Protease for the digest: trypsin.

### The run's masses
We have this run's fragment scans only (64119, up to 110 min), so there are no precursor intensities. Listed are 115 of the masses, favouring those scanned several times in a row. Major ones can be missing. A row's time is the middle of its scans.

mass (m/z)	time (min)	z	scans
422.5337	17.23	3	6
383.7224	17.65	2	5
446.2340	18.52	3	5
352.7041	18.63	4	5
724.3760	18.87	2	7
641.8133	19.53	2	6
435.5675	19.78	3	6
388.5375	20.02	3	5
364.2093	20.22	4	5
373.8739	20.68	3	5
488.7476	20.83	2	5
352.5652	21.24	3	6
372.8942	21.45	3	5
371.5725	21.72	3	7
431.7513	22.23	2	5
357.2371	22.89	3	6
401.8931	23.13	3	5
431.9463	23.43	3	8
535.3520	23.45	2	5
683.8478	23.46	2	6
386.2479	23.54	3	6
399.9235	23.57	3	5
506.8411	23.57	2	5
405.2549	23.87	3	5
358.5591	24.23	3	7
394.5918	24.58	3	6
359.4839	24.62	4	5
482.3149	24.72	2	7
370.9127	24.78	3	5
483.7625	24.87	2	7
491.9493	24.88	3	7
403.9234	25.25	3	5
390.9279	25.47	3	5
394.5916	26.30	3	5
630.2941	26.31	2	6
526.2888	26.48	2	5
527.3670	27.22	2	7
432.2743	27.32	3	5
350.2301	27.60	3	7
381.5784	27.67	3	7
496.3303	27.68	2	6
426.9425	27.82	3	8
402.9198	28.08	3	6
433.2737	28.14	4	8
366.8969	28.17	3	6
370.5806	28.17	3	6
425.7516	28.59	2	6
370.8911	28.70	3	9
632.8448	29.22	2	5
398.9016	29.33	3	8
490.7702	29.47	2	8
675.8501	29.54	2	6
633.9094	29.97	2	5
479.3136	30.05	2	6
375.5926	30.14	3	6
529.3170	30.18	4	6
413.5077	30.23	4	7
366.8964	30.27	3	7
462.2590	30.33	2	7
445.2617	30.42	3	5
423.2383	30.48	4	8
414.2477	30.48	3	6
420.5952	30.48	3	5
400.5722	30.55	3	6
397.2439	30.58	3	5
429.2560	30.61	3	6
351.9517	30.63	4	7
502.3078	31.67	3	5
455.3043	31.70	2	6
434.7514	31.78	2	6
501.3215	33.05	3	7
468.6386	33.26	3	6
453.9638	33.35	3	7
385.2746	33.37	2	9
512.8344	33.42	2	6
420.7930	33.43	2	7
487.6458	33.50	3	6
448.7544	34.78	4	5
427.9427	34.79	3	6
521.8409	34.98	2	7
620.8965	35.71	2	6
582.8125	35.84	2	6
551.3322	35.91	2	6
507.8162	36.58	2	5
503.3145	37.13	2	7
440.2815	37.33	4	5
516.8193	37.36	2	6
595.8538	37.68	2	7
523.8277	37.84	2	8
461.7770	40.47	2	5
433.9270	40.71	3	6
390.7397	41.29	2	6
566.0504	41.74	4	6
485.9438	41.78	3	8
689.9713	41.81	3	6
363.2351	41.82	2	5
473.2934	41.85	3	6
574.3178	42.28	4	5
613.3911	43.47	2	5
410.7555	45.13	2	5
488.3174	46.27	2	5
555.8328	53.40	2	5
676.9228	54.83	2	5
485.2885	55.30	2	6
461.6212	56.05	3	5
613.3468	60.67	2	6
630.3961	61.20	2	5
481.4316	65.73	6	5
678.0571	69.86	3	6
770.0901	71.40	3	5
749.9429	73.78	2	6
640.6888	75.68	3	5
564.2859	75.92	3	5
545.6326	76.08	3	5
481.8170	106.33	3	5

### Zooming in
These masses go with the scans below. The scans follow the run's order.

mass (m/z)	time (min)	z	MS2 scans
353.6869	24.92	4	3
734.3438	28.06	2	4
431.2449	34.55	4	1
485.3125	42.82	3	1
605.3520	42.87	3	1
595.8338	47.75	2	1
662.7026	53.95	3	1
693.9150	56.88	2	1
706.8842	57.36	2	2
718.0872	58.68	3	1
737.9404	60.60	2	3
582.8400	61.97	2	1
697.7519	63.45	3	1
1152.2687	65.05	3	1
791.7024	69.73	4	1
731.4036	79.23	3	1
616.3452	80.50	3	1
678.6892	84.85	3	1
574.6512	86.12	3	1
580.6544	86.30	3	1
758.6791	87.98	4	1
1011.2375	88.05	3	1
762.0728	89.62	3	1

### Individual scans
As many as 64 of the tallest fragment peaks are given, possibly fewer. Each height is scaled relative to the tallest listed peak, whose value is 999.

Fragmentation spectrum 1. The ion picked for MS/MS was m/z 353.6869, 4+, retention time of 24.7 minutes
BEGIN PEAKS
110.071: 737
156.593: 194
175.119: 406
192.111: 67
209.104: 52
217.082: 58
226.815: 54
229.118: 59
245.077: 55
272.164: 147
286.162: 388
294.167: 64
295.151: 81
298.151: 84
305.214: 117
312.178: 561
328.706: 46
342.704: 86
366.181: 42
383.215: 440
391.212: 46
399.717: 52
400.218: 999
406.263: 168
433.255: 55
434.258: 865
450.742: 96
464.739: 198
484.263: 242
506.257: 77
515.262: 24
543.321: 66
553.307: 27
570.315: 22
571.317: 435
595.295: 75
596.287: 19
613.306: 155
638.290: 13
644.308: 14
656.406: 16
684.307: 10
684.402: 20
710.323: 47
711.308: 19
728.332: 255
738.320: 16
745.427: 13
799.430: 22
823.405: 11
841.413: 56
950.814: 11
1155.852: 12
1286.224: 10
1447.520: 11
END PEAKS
Fragment annotation:
175.119 y1 +R
312.178 y2 +H
156.593 y2++
383.215 y3 +A
192.111 y3++
484.263 y4 +T
613.306 y5 +E
728.332 y6 +D
841.413 y7 +L
434.258 b1 +[TMTpro]-E
571.317 b2 +H
286.162 b2++
684.402 b3 +L
342.704 b3++
799.430 b4 +D
400.218 b4++
464.739 b5++ +E
515.262 b6++ +T
294.167 y2-H2O
295.151 y2-NH3
595.295 y5-H2O
298.151 y5-H2O++
710.323 y6-H2O
711.308 y6-NH3
823.405 y7-H2O
553.307 b2-H2O
391.212 b4-H2O++
506.257 b6-H2O++
406.263 a1
543.321 a2
656.406 a3
209.104 AH internal
217.082 DE-CO internal
229.118 LD internal
245.077 DE internal
110.071 H immonium
305.214 whole tag
Ranking:
  [TMTpro]-EHLDETAHR (confidence 99%)

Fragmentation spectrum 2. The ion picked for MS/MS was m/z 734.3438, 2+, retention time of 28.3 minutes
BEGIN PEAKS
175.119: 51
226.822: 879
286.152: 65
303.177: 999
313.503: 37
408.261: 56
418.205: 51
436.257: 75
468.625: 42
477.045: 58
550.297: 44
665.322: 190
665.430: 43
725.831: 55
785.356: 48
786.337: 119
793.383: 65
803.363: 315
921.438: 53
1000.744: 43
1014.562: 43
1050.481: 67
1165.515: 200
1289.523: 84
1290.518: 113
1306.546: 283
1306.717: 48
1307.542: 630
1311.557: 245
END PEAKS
Fragment annotation:
175.119 y1 +R
303.177 y2 +Q
418.205 y3 +D
803.363 y7
436.257 b1 +[TMTpro]-M
550.297 b2 +N
665.322 b3 +D
793.383 b4 +Q
921.438 b6 +GA
1050.481 b7 +E
1165.515 b8 +D
286.152 y2-NH3
785.356 y7-H2O
786.337 y7-NH3
408.261 a1
725.831 precursor-NH3++
Ranking:
  [TMTpro]-MNDQGAEDQR (confidence 99%)

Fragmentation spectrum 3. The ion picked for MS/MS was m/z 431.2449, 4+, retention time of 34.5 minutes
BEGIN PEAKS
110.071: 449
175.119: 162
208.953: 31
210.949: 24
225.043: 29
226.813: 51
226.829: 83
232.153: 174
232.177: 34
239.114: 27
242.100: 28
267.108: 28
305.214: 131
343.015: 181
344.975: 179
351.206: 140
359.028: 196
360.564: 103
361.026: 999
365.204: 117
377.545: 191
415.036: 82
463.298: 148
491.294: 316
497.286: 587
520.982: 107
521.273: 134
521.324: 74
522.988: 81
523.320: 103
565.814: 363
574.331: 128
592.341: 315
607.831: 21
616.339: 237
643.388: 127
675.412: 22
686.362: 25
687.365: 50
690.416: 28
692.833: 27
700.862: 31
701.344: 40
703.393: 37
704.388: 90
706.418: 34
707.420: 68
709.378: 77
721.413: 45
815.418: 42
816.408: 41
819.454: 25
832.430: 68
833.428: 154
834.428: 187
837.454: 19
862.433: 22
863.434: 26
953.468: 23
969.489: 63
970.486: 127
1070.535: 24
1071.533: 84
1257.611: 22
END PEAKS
Fragment annotation:
175.119 y1 +R
497.286 y5++
565.814 y6++ +H
377.545 y6+++
616.339 y7++ +T
491.294 b1 +[TMTpro]-W
592.341 b2 +T
365.204 b3++ +H
607.831 y7-NH3++
574.331 b2-H2O
463.298 a1
239.114 TH internal
267.108 HE internal
819.454 EQK[TMTpro]E internal
110.071 H immonium
305.214 whole tag
Ranking:
  [TMTpro]-WTHEQK[TMTpro]ER (confidence 90%)

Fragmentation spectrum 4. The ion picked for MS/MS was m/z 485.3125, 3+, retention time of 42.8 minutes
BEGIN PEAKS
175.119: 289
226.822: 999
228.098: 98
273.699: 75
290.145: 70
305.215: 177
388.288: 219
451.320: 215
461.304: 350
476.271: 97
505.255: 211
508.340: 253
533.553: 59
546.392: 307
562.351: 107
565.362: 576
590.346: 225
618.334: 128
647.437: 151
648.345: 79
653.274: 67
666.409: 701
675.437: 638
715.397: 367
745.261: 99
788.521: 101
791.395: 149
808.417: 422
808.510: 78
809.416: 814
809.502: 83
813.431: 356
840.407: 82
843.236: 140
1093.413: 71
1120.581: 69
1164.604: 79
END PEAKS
Fragment annotation:
451.320 y1 +K[TMTpro]
508.340 y2 +G
565.362 y3 +G
666.409 y4 +T
546.392 b2 +LK[TMTpro]
273.699 b2++
675.437 b3 +E
788.521 b4 +I
647.437 a3
305.215 whole tag
Ranking:
  LK[TMTpro]EITGGK[TMTpro] (confidence 99%)

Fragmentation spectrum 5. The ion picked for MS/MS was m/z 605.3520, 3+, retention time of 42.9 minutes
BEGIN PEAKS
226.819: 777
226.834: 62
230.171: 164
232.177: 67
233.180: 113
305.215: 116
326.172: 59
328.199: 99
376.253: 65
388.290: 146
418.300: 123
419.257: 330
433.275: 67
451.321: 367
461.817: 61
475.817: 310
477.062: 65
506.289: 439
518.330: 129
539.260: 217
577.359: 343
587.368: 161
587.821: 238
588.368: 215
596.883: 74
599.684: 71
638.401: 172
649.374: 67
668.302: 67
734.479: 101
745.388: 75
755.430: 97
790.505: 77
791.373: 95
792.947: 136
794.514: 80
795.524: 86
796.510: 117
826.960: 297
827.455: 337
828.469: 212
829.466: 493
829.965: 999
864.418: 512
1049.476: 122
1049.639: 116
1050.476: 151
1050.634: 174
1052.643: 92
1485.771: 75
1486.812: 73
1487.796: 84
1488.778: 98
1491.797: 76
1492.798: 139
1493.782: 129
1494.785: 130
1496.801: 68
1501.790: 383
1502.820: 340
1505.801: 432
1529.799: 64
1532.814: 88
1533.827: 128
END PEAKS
Fragment annotation:
539.260 y4
668.302 y5 +E
864.418 y7 +PV
419.257 b1 +[TMTpro]-N
518.330 b2 +V
475.817 b3++ +K[TMTpro]
638.401 b6++ +PVE
599.684 precursor-NH3+++
305.215 whole tag
Ranking:
  [TMTpro]-NVK[TMTpro]PVEYNSR (confidence 98%)

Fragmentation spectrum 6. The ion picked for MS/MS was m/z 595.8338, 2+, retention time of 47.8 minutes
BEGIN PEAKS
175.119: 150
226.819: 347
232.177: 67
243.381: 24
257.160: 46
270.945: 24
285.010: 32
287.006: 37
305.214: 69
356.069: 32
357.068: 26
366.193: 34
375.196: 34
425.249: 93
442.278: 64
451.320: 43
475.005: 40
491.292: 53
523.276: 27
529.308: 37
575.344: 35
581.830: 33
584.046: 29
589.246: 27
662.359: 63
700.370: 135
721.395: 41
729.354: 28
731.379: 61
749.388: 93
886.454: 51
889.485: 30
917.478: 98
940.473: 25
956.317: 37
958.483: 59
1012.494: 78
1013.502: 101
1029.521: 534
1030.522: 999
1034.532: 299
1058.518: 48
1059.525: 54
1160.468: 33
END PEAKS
Fragment annotation:
175.119 y1 +R
442.278 y4 +PAV
529.308 y5 +S
700.370 y7 +GN
491.292 b1 +[TMTpro]-W
662.359 b3 +GN
749.388 b4 +S
917.478 b6 +PA
257.160 y2-NH3
425.249 y4-NH3
731.379 b4-H2O
721.395 a4
889.485 a6
305.214 whole tag
Ranking:
  [TMTpro]-WGNSPAVR (confidence 99%)

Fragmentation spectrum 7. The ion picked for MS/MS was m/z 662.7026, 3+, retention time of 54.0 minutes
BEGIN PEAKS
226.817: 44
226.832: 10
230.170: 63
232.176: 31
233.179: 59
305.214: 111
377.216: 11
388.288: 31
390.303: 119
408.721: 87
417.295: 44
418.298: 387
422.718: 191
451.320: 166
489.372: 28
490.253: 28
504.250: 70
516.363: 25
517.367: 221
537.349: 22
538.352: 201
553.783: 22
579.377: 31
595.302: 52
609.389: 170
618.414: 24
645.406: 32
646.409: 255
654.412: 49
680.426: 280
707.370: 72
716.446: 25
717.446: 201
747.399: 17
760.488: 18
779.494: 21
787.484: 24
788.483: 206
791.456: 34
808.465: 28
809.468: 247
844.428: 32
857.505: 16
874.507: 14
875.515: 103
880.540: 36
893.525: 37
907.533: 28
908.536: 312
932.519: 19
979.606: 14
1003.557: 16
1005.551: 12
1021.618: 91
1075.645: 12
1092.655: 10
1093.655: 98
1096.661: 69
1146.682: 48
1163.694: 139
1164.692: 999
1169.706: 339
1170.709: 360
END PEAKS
Fragment annotation:
451.320 y1 +K[TMTpro]
579.377 y2 +Q
680.426 y3 +T
779.494 y4 +V
880.540 y5 +T
979.606 y6 +V
418.298 b1 +[TMTpro]-I
707.370 b3 +C[Carbamidomethyl]E
844.428 b4 +H
422.718 b4++
504.250 b5++ +Y
553.783 b6++ +V
595.302 b7-H2O++
390.303 a1
305.214 whole tag
Ranking:
  [TMTpro]-IC[Carbamidomethyl]EHYVTVTQK[TMTpro] (confidence 99%)
Likely co-fragmented peptide: [TMTpro]-LVEAASK[TMTpro] (2+), giving b2 517.367, y2 538.352, y3 609.389, b3 646.409, b4 717.446, b5 788.483, y5 809.468, b6 875.515, y6 908.536

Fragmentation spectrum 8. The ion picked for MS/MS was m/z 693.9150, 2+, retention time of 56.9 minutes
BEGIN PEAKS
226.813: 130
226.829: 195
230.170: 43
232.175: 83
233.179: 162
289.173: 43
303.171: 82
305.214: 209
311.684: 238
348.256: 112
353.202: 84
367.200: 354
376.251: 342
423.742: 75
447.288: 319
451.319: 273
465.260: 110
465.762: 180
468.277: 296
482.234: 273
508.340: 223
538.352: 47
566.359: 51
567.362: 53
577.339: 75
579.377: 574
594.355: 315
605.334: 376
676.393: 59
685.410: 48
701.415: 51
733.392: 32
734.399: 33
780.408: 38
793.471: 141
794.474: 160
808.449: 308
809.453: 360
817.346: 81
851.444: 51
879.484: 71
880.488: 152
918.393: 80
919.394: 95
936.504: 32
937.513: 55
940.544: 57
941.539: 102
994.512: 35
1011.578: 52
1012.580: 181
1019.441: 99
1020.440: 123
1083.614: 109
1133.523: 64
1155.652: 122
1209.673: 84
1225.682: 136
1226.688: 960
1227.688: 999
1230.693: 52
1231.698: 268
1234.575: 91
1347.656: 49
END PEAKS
Fragment annotation: no assignments
Ranking: unassigned
Part of the spectrum fits: [TMTpro]-YHQLTLTTGYDGSYR (3+), giving y4 482.234, b2 605.334, b3 733.392, y7 817.346, y8 918.393, y9 1019.441

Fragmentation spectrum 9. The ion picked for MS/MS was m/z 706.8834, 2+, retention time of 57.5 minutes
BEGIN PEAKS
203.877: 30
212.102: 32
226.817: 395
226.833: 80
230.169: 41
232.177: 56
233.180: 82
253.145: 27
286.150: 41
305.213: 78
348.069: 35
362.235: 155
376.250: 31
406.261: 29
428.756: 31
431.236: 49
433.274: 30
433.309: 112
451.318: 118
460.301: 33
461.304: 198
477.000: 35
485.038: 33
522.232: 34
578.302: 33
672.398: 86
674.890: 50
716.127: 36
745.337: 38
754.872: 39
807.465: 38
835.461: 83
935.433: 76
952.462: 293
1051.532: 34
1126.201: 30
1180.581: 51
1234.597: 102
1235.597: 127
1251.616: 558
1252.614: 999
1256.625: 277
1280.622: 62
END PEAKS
Fragment annotation:
431.236 y4
578.302 y5 +F
952.462 y8 +PNY
1051.532 y9 +V
362.235 b1 +[TMTpro]-G
461.304 b2 +V
672.398 b4 +PN
835.461 b5 +Y
286.150 y2-NH3
935.433 y8-NH3
433.309 a2
807.465 a5
522.232 PNYF internal
305.213 whole tag
Ranking:
  [TMTpro]-GVPNYFGAQR (confidence 99%)

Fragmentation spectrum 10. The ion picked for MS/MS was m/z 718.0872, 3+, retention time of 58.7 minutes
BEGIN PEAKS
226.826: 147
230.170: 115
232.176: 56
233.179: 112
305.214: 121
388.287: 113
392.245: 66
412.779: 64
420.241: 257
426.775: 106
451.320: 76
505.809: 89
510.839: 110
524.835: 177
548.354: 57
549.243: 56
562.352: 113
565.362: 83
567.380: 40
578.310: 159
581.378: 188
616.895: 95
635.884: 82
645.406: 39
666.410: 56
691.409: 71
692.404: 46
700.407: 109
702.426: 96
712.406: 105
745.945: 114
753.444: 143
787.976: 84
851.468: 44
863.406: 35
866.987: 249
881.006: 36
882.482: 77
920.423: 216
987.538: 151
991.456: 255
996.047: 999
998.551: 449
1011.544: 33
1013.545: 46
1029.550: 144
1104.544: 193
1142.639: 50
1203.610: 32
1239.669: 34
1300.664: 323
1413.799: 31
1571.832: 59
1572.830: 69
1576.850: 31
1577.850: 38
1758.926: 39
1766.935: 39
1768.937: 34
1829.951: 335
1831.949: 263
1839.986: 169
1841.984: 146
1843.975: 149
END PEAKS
Fragment annotation:
451.320 y1 +K[TMTpro]
565.362 y2 +N
666.410 y3 +T
753.444 y4 +S
882.482 y5 +E
1029.550 y6 +F
1142.639 y7 +I
787.976 y8++ +K[TMTpro]
881.006 y10++ +AD
392.245 b1 +[TMTpro]-S
578.310 b3 +AD
505.809 b4++ +K[TMTpro]
562.352 b5++ +I
635.884 b6++ +F
700.407 b7++ +E
851.468 b10++ +STN
1011.544 y6-H2O
691.409 b7-H2O++
712.406 precursor-NH3+++
305.214 whole tag
Ranking:
  [TMTpro]-SADK[TMTpro]IFESTNK[TMTpro] (confidence 99%)
Likely co-fragmented peptide: [TMTpro]-DK[TMTpro]PVLAGNSIMQDR (3+), giving y4 549.243, y7 863.406, y8 920.423, y9 991.456, y10 1104.544, y11 1203.610, y12 1300.664

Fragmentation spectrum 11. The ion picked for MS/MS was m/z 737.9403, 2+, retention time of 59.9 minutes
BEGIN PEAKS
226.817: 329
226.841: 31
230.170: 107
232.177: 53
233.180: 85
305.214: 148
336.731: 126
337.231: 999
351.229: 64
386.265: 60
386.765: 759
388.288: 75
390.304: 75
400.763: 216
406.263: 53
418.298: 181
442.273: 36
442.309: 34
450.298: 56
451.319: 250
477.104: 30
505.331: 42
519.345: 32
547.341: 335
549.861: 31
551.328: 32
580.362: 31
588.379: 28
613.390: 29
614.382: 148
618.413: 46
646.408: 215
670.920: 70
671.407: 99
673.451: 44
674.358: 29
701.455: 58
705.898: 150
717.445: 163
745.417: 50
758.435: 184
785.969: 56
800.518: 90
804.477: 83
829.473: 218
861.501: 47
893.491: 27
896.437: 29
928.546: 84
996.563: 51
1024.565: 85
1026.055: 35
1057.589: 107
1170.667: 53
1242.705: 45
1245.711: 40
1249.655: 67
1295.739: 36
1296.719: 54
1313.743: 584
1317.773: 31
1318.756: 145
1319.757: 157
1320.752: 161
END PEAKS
Fragment annotation:
451.319 y1 +K[TMTpro]
614.382 y2 +Y
671.407 y3 +G
758.435 y4 +S
829.473 y5 +A
928.546 y6 +V
1057.589 y7 +E
418.298 b1 +[TMTpro]-L
547.341 b2 +E
646.408 b3 +V
717.445 b4 +A
804.477 b5 +S
861.501 b6 +G
1024.565 b7 +Y
390.304 a1
519.345 a2
618.413 a3
996.563 a7
305.214 whole tag
Ranking:
  [TMTpro]-LEVASGYK[TMTpro] (confidence 99%)

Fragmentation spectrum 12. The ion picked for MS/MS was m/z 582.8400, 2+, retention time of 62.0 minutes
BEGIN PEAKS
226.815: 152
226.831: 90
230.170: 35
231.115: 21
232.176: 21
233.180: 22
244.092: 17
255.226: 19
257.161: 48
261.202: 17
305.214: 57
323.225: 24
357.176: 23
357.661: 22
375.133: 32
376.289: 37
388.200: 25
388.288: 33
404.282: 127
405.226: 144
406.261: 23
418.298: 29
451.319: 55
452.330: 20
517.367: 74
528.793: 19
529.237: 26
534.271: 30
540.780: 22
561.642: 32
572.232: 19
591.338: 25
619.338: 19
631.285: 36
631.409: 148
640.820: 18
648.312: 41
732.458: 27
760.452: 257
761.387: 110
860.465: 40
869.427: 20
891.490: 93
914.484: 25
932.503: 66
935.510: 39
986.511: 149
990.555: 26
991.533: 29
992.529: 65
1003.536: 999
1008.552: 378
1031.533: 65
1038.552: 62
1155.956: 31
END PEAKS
Fragment annotation:
405.226 y3 +MVR
534.271 y4 +Q[Deamidated]
648.312 y5 +N
761.387 y6 +L
404.282 b1 +[TMTpro]-V
517.367 b2 +L
631.409 b3 +N
760.452 b4 +Q[Deamidated]
891.490 b5 +M
990.555 b6 +V
257.161 y2-NH3
388.200 y3-NH3
631.285 y5-NH3
376.289 a1
732.458 a4
357.176 LNQ[Deamidated] internal
375.133 NQ[Deamidated]M internal
305.214 whole tag
Ranking:
  [TMTpro]-VLNQ[Deamidated]MVR (confidence 99%)

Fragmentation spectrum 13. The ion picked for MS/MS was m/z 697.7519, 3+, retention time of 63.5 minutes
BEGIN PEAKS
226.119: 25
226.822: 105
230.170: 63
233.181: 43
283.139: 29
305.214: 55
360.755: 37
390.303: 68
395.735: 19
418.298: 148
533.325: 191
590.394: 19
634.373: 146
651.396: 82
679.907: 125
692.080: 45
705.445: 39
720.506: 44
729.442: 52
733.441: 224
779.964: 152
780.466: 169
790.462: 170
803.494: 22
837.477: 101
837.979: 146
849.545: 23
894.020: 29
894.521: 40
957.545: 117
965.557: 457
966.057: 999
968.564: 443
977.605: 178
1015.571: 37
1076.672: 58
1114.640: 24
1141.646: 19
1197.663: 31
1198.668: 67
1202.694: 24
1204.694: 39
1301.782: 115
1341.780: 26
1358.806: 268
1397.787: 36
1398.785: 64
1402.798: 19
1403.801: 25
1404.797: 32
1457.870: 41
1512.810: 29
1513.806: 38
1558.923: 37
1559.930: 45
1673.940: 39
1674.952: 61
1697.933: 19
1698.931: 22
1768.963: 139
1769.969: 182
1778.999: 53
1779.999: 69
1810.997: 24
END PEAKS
Fragment annotation:
720.506 y3 +LK[TMTpro]R
360.755 y3++
849.545 y4 +E
977.605 y6 +GA
1076.672 y7 +V
1301.782 y9 +PQ
651.396 y9++
1358.806 y10 +G
679.907 y10++
1457.870 y11 +V
729.442 y11++
1558.923 y12 +T
779.964 y12++
1673.940 y13 +D
837.477 y13++
418.298 b1 +[TMTpro]-I
533.325 b2 +D
634.373 b3 +T
733.441 b4 +V
790.462 b5 +G
1015.571 b7 +PQ
1114.640 b8 +V
590.394 y2-NH3
1341.780 y10-NH3
390.303 a1
705.445 a4
692.080 precursor-NH3+++
283.139 GPQ internal
305.214 whole tag
780.466 y12++ isotope
837.979 y13++ isotope
1559.930 y12 isotope
1674.952 y13 isotope
Ranking:
  [TMTpro]-IDTVGPQVGAELK[TMTpro]R (confidence 99%)

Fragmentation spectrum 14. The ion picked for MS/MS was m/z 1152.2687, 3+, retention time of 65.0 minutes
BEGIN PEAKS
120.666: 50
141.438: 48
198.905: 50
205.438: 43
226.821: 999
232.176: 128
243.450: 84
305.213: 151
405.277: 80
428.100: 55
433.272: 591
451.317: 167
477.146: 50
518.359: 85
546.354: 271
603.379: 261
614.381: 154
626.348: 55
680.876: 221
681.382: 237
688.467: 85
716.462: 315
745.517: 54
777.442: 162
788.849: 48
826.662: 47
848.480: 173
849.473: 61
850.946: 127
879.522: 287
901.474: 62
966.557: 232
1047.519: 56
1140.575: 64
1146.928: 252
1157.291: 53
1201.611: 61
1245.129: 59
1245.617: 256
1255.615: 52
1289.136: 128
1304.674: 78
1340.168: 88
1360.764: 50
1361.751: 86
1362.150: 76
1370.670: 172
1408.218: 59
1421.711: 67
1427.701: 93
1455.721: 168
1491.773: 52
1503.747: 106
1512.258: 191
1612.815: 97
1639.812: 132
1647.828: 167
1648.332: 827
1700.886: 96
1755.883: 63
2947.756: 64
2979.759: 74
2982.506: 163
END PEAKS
Fragment annotation:
451.317 y1 +K[TMTpro]
614.381 y2 +Y
777.442 y3 +Y
848.480 y4 +A
1360.764 y8
680.876 y8++
1700.886 y11 +PQD
850.946 y11++
901.474 y12++ +T
1245.129 y18++
433.272 b1 +[TMTpro]-Q
546.354 b2 +I
603.379 b3 +G
716.462 b4 +I
879.522 b5 +Y
966.557 b6 +S
1245.617 b19-H2O++
405.277 a1
518.359 a2
688.467 a4
305.213 whole tag
681.382 y8++ isotope
Ranking:
  [TMTpro]-QIGIYSPNGQQYTPQDREQVAYYK[TMTpro] (confidence 99%)

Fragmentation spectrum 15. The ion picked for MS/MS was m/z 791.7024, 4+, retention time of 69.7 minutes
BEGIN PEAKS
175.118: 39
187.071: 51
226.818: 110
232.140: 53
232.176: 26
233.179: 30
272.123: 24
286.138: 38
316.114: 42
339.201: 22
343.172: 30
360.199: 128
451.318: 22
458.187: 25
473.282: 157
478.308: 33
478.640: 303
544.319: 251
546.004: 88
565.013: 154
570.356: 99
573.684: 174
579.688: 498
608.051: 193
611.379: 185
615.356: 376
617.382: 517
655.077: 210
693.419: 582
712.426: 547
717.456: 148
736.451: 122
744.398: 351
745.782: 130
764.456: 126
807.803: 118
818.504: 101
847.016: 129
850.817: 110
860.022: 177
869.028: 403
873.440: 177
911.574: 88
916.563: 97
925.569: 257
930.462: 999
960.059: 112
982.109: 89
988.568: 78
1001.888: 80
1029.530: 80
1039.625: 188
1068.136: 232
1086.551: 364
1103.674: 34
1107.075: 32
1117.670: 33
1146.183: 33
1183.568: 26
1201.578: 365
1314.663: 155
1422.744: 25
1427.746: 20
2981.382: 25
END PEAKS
Fragment annotation:
175.118 y1 +R
232.140 y2 +G
360.199 y3 +Q
473.282 y4 +I
544.319 y5 +A
615.356 y6 +A
744.398 y7 +E
873.440 y8 +E
930.462 y9 +G
1029.530 y10 +V
1086.551 y11 +G
1201.578 y12 +D
1314.663 y13 +I
1427.746 y14 +I
717.456 b7++
478.640 b7+++
818.504 b9++ +TT
546.004 b9+++
869.028 b10++ +T
579.688 b10+++
925.569 b11++ +I
617.382 b11+++
982.109 b12++ +I
655.077 b12+++
1039.625 b13++ +D
693.419 b13+++
1068.136 b14++ +G
712.426 b14+++
1117.670 b15++ +V
1146.183 b16++ +G
764.456 b16+++
343.172 y3-NH3
1183.568 y12-H2O
860.022 b10-H2O++
916.563 b11-H2O++
187.071 GE internal
272.123 DGV internal
286.138 IDG internal
316.114 GEE internal
Ranking:
  [TMTpro]-RVVINK[TMTpro]DTTTIIDGVGEEAAIQGR (confidence 99%)

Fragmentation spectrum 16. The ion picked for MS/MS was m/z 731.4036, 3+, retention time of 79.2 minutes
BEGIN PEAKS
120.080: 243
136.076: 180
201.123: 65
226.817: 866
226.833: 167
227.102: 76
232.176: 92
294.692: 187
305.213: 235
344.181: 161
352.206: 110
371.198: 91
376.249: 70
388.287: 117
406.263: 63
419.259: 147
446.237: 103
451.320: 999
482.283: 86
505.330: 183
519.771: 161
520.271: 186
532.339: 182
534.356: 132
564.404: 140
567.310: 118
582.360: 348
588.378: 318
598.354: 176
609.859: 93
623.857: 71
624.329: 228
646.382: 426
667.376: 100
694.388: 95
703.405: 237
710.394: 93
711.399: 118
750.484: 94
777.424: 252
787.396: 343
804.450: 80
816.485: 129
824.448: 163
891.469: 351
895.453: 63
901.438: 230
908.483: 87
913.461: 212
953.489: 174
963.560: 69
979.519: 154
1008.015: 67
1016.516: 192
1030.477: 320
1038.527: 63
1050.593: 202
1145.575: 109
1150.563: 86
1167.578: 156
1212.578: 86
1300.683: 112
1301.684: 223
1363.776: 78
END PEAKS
Fragment annotation: no assignments
Ranking: not identified

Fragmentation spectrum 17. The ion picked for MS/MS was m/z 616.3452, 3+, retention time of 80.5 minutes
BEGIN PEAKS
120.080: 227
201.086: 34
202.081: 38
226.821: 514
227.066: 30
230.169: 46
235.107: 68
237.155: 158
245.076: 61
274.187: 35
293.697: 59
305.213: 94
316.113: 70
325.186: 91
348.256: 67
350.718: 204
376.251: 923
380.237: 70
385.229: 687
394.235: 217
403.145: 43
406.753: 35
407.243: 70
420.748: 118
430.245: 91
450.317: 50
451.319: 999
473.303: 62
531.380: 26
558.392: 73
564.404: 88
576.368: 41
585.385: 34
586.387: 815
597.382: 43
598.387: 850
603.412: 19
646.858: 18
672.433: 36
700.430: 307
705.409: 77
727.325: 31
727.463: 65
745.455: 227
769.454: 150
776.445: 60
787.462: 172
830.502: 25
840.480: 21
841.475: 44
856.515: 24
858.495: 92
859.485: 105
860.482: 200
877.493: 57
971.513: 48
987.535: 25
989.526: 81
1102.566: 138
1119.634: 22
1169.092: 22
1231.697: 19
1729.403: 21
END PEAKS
Fragment annotation:
451.319 y1 +K[TMTpro]
598.387 y2 +F
745.455 y3 +F
860.482 y4 +D
989.526 y5 +E
376.251 b1 +[TMTpro]-A
473.303 b2 +P
586.387 b3 +L
700.430 b4 +N
787.462 b5 +S
858.495 b6 +A
987.535 b7 +E
1102.566 b8 +D
971.513 y5-H2O
769.454 b5-H2O
840.480 b6-H2O
841.475 b6-NH3
348.256 a1
558.392 a3
672.433 a4
830.502 a6
201.086 AE internal
202.081 NS internal
227.066 ED-H2O internal
245.076 ED internal
316.113 AED internal
325.186 PLN internal
403.145 SAED internal
120.080 F immonium
305.213 whole tag
Ranking:
  [TMTpro]-APLNSAEDFFK[TMTpro] (confidence 99%)

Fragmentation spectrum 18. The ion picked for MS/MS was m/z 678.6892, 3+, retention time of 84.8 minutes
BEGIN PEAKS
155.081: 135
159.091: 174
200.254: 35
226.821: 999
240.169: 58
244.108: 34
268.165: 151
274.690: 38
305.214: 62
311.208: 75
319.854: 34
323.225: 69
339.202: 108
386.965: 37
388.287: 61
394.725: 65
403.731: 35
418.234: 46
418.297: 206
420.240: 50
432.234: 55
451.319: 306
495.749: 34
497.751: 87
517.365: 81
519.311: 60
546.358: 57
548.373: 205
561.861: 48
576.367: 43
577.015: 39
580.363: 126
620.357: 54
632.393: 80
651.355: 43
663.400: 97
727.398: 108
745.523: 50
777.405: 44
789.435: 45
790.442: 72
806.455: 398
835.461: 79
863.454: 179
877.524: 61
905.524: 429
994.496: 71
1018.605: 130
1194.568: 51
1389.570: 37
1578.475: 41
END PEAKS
Fragment annotation:
451.319 y1 +K[TMTpro]
580.363 y2 +E
727.398 y3 +M[Oxidation]
420.240 b1 +[TMTpro]-D
519.311 b2 +V
620.357 b3 +T
863.454 b5 +GW
994.496 b6 +M
1194.568 b8 +AE
663.400 y3-CH4SO
905.524 y5-CH4SO
835.461 a5
159.091 W immonium
305.214 whole tag
Ranking:
  [TMTpro]-DVTGWMAELM[Oxidation]EK[TMTpro] (confidence 99%)

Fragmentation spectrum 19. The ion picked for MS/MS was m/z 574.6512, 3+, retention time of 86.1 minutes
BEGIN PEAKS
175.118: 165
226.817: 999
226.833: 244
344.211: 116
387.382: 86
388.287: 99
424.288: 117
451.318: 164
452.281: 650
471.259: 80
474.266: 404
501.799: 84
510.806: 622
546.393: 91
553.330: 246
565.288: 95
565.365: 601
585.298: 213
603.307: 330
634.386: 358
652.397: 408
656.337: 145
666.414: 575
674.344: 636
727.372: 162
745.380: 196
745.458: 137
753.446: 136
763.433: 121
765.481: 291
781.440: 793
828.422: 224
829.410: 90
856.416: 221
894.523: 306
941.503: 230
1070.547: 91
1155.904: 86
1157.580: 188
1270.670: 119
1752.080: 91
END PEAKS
Fragment annotation:
175.118 y1 +R
474.266 y4 +GLE
603.307 y5 +E
674.344 y6 +A
745.380 y7 +A
828.422 y8 +T[Dehydrated]
941.503 y9 +L
471.259 y9++
1070.547 y10 +E
1157.580 y11 +S
1270.670 y12 +L
452.281 b1 +[TMTpro]-F
565.365 b2 +L
652.397 b3 +S
781.440 b4 +E
894.523 b5 +L
585.298 y5-H2O
656.337 y6-H2O
727.372 y7-H2O
634.386 b3-H2O
763.433 b4-H2O
424.288 a1
753.446 a4
Ranking:
  [TMTpro]-FLSELT[Dehydrated]AAEGLER (confidence 90%)

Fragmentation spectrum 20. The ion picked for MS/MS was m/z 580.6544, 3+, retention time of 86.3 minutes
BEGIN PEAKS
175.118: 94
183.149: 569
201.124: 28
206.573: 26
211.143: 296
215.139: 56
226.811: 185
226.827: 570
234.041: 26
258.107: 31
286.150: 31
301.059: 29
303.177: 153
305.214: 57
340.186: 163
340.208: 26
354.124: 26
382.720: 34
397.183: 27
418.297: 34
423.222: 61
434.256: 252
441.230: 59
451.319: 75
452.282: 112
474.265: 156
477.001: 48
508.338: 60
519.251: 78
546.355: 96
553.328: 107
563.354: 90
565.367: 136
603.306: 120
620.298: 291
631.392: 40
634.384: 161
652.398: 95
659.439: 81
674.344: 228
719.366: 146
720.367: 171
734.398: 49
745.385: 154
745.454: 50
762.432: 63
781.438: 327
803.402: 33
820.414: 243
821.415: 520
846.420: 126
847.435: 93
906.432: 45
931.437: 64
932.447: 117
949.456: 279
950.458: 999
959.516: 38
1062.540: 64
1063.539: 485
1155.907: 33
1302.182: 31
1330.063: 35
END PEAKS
Against scan 19, this peptide measures about 18.01 Da heavier. The peaks in common include scan 19's b2, b3, b4, y1, y4, y5, y6 and y7. Moved by the same mass: that scan's y8 to 846.420, y9 to 959.516.
Fragment annotation:
175.118 y1 +R
474.265 y4 +GLE
603.306 y5 +E
674.344 y6 +A
745.385 y7 +A
846.420 y8 +T
959.516 y9 +L
452.282 b1 +[TMTpro]-F
565.367 b2 +L
652.398 b3 +S
781.438 b4 +E
286.150 y2-H2O
634.384 b3-H2O
305.214 whole tag
Ranking:
  [TMTpro]-FLSELTAAEGLER (confidence 99%)

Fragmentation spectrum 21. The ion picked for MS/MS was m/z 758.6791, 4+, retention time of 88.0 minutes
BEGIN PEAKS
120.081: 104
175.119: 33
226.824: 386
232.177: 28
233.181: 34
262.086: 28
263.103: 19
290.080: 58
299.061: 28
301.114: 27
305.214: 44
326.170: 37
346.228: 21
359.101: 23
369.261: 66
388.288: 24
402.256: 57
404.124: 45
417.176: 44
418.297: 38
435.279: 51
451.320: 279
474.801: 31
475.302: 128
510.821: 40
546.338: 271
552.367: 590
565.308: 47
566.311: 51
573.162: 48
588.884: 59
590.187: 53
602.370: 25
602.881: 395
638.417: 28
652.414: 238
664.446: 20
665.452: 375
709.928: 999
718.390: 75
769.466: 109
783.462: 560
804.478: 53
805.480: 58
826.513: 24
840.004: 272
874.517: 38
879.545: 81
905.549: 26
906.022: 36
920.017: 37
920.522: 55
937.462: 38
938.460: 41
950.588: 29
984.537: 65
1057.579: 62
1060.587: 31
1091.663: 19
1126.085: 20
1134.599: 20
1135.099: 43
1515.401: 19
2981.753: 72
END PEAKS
Fragment annotation:
451.320 y1 +K[TMTpro]
552.367 y2 +T
665.452 y3 +I
879.545 y5 +DV
950.588 y6 +A
369.261 b1++ +[TMTpro]-K[TMTpro]
475.302 b3++ +PD
510.821 b4++ +A
1091.663 b5 +A
546.338 b5++
602.881 b6++ +L
652.414 b7++ +V
709.928 b8++ +D
783.462 b9++ +F
840.004 b10++ +L
920.017 b11++ +C[Carbamidomethyl]
984.537 b12++ +E
1134.599 b15++ +NAD
1126.085 b15-NH3++
262.086 C[Carbamidomethyl]E-CO internal
263.103 DF internal
290.080 C[Carbamidomethyl]E internal
301.114 NAD internal
404.124 C[Carbamidomethyl]EN internal
120.081 F immonium
305.214 whole tag
920.522 b11++ isotope
1135.099 b15++ isotope
Ranking:
  [TMTpro]-K[TMTpro]PDAALVDFLC[Carbamidomethyl]ENADVITK[TMTpro] (confidence 99%)

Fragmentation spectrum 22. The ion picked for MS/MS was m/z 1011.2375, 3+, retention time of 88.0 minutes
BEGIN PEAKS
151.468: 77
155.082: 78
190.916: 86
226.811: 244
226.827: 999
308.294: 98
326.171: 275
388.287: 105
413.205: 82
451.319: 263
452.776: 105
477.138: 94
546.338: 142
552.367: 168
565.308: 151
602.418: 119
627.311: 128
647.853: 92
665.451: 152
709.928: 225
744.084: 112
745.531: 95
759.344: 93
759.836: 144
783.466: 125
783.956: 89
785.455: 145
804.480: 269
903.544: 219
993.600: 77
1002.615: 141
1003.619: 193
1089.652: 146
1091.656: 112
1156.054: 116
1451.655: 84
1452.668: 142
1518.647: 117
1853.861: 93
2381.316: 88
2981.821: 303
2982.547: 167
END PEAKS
Same neutral mass as scan 21, at another charge and at about the same time. Shared peaks include that scan's b5++, b8++, b9++, y1, y2 and y3.
Fragment annotation:
451.319 y1 +K[TMTpro]
552.367 y2 +T
665.451 y3 +I
546.338 b5++
709.928 b8++ +LVD
783.466 b9++ +F
1002.615 b4-H2O
Ranking:
  [TMTpro]-K[TMTpro]PDAALVDFLC[Carbamidomethyl]ENADVITK[TMTpro] (confidence 90%)
Likely co-fragmented peptide: [TMTpro]-ILASDVVSPLDVPGFDNSAM[Oxidation]DGYAVR (3+), giving y5 565.308, b3 602.418, b5 804.480, b6 903.544, b8 1089.652

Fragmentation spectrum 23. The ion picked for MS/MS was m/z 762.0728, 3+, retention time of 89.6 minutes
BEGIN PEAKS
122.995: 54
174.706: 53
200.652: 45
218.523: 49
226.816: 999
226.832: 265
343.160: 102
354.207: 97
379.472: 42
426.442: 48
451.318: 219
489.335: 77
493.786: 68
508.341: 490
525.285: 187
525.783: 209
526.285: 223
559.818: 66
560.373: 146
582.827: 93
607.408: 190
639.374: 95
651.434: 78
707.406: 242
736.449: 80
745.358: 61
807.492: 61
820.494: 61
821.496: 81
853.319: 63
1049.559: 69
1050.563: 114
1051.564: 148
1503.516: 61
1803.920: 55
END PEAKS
Fragment annotation: no assignments
Ranking: none found
Part of the spectrum fits: [TMTpro]-AIAM[Oxidation]INDIIAEAEVGK[TMTpro] (3+), giving y1 451.318, b2 489.335, y2 508.341, b3 560.373, y3 607.408, b4 707.406, y4 736.449, y5 807.492, b5 820.494, b7 1049.559

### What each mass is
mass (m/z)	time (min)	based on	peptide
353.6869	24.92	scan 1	[TMTpro]-EHLDETAHR
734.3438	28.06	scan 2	[TMTpro]-MNDQGAEDQR
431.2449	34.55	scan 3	[TMTpro]-WTHEQK[TMTpro]ER
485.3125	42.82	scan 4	LK[TMTpro]EITGGK[TMTpro]
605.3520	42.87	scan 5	[TMTpro]-NVK[TMTpro]PVEYNSR
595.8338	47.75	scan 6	[TMTpro]-WGNSPAVR
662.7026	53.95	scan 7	[TMTpro]-IC[Carbamidomethyl]EHYVTVTQK[TMTpro]
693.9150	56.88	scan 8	unknown
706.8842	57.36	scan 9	[TMTpro]-GVPNYFGAQR
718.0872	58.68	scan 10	[TMTpro]-SADK[TMTpro]IFESTNK[TMTpro]
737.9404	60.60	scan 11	[TMTpro]-LEVASGYK[TMTpro]
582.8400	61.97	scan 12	[TMTpro]-VLNQ[Deamidated]MVR
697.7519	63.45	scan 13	[TMTpro]-IDTVGPQVGAELK[TMTpro]R
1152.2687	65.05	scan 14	[TMTpro]-QIGIYSPNGQQYTPQDREQVAYYK[TMTpro]
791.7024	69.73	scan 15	[TMTpro]-RVVINK[TMTpro]DTTTIIDGVGEEAAIQGR
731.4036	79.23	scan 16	unknown
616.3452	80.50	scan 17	[TMTpro]-APLNSAEDFFK[TMTpro]
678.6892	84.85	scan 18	[TMTpro]-DVTGWMAELM[Oxidation]EK[TMTpro]
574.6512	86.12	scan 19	[TMTpro]-FLSELT[Dehydrated]AAEGLER
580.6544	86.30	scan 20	[TMTpro]-FLSELTAAEGLER
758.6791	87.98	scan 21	[TMTpro]-K[TMTpro]PDAALVDFLC[Carbamidomethyl]ENADVITK[TMTpro]
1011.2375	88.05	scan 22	[TMTpro]-K[TMTpro]PDAALVDFLC[Carbamidomethyl]ENADVITK[TMTpro]
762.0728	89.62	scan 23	unknown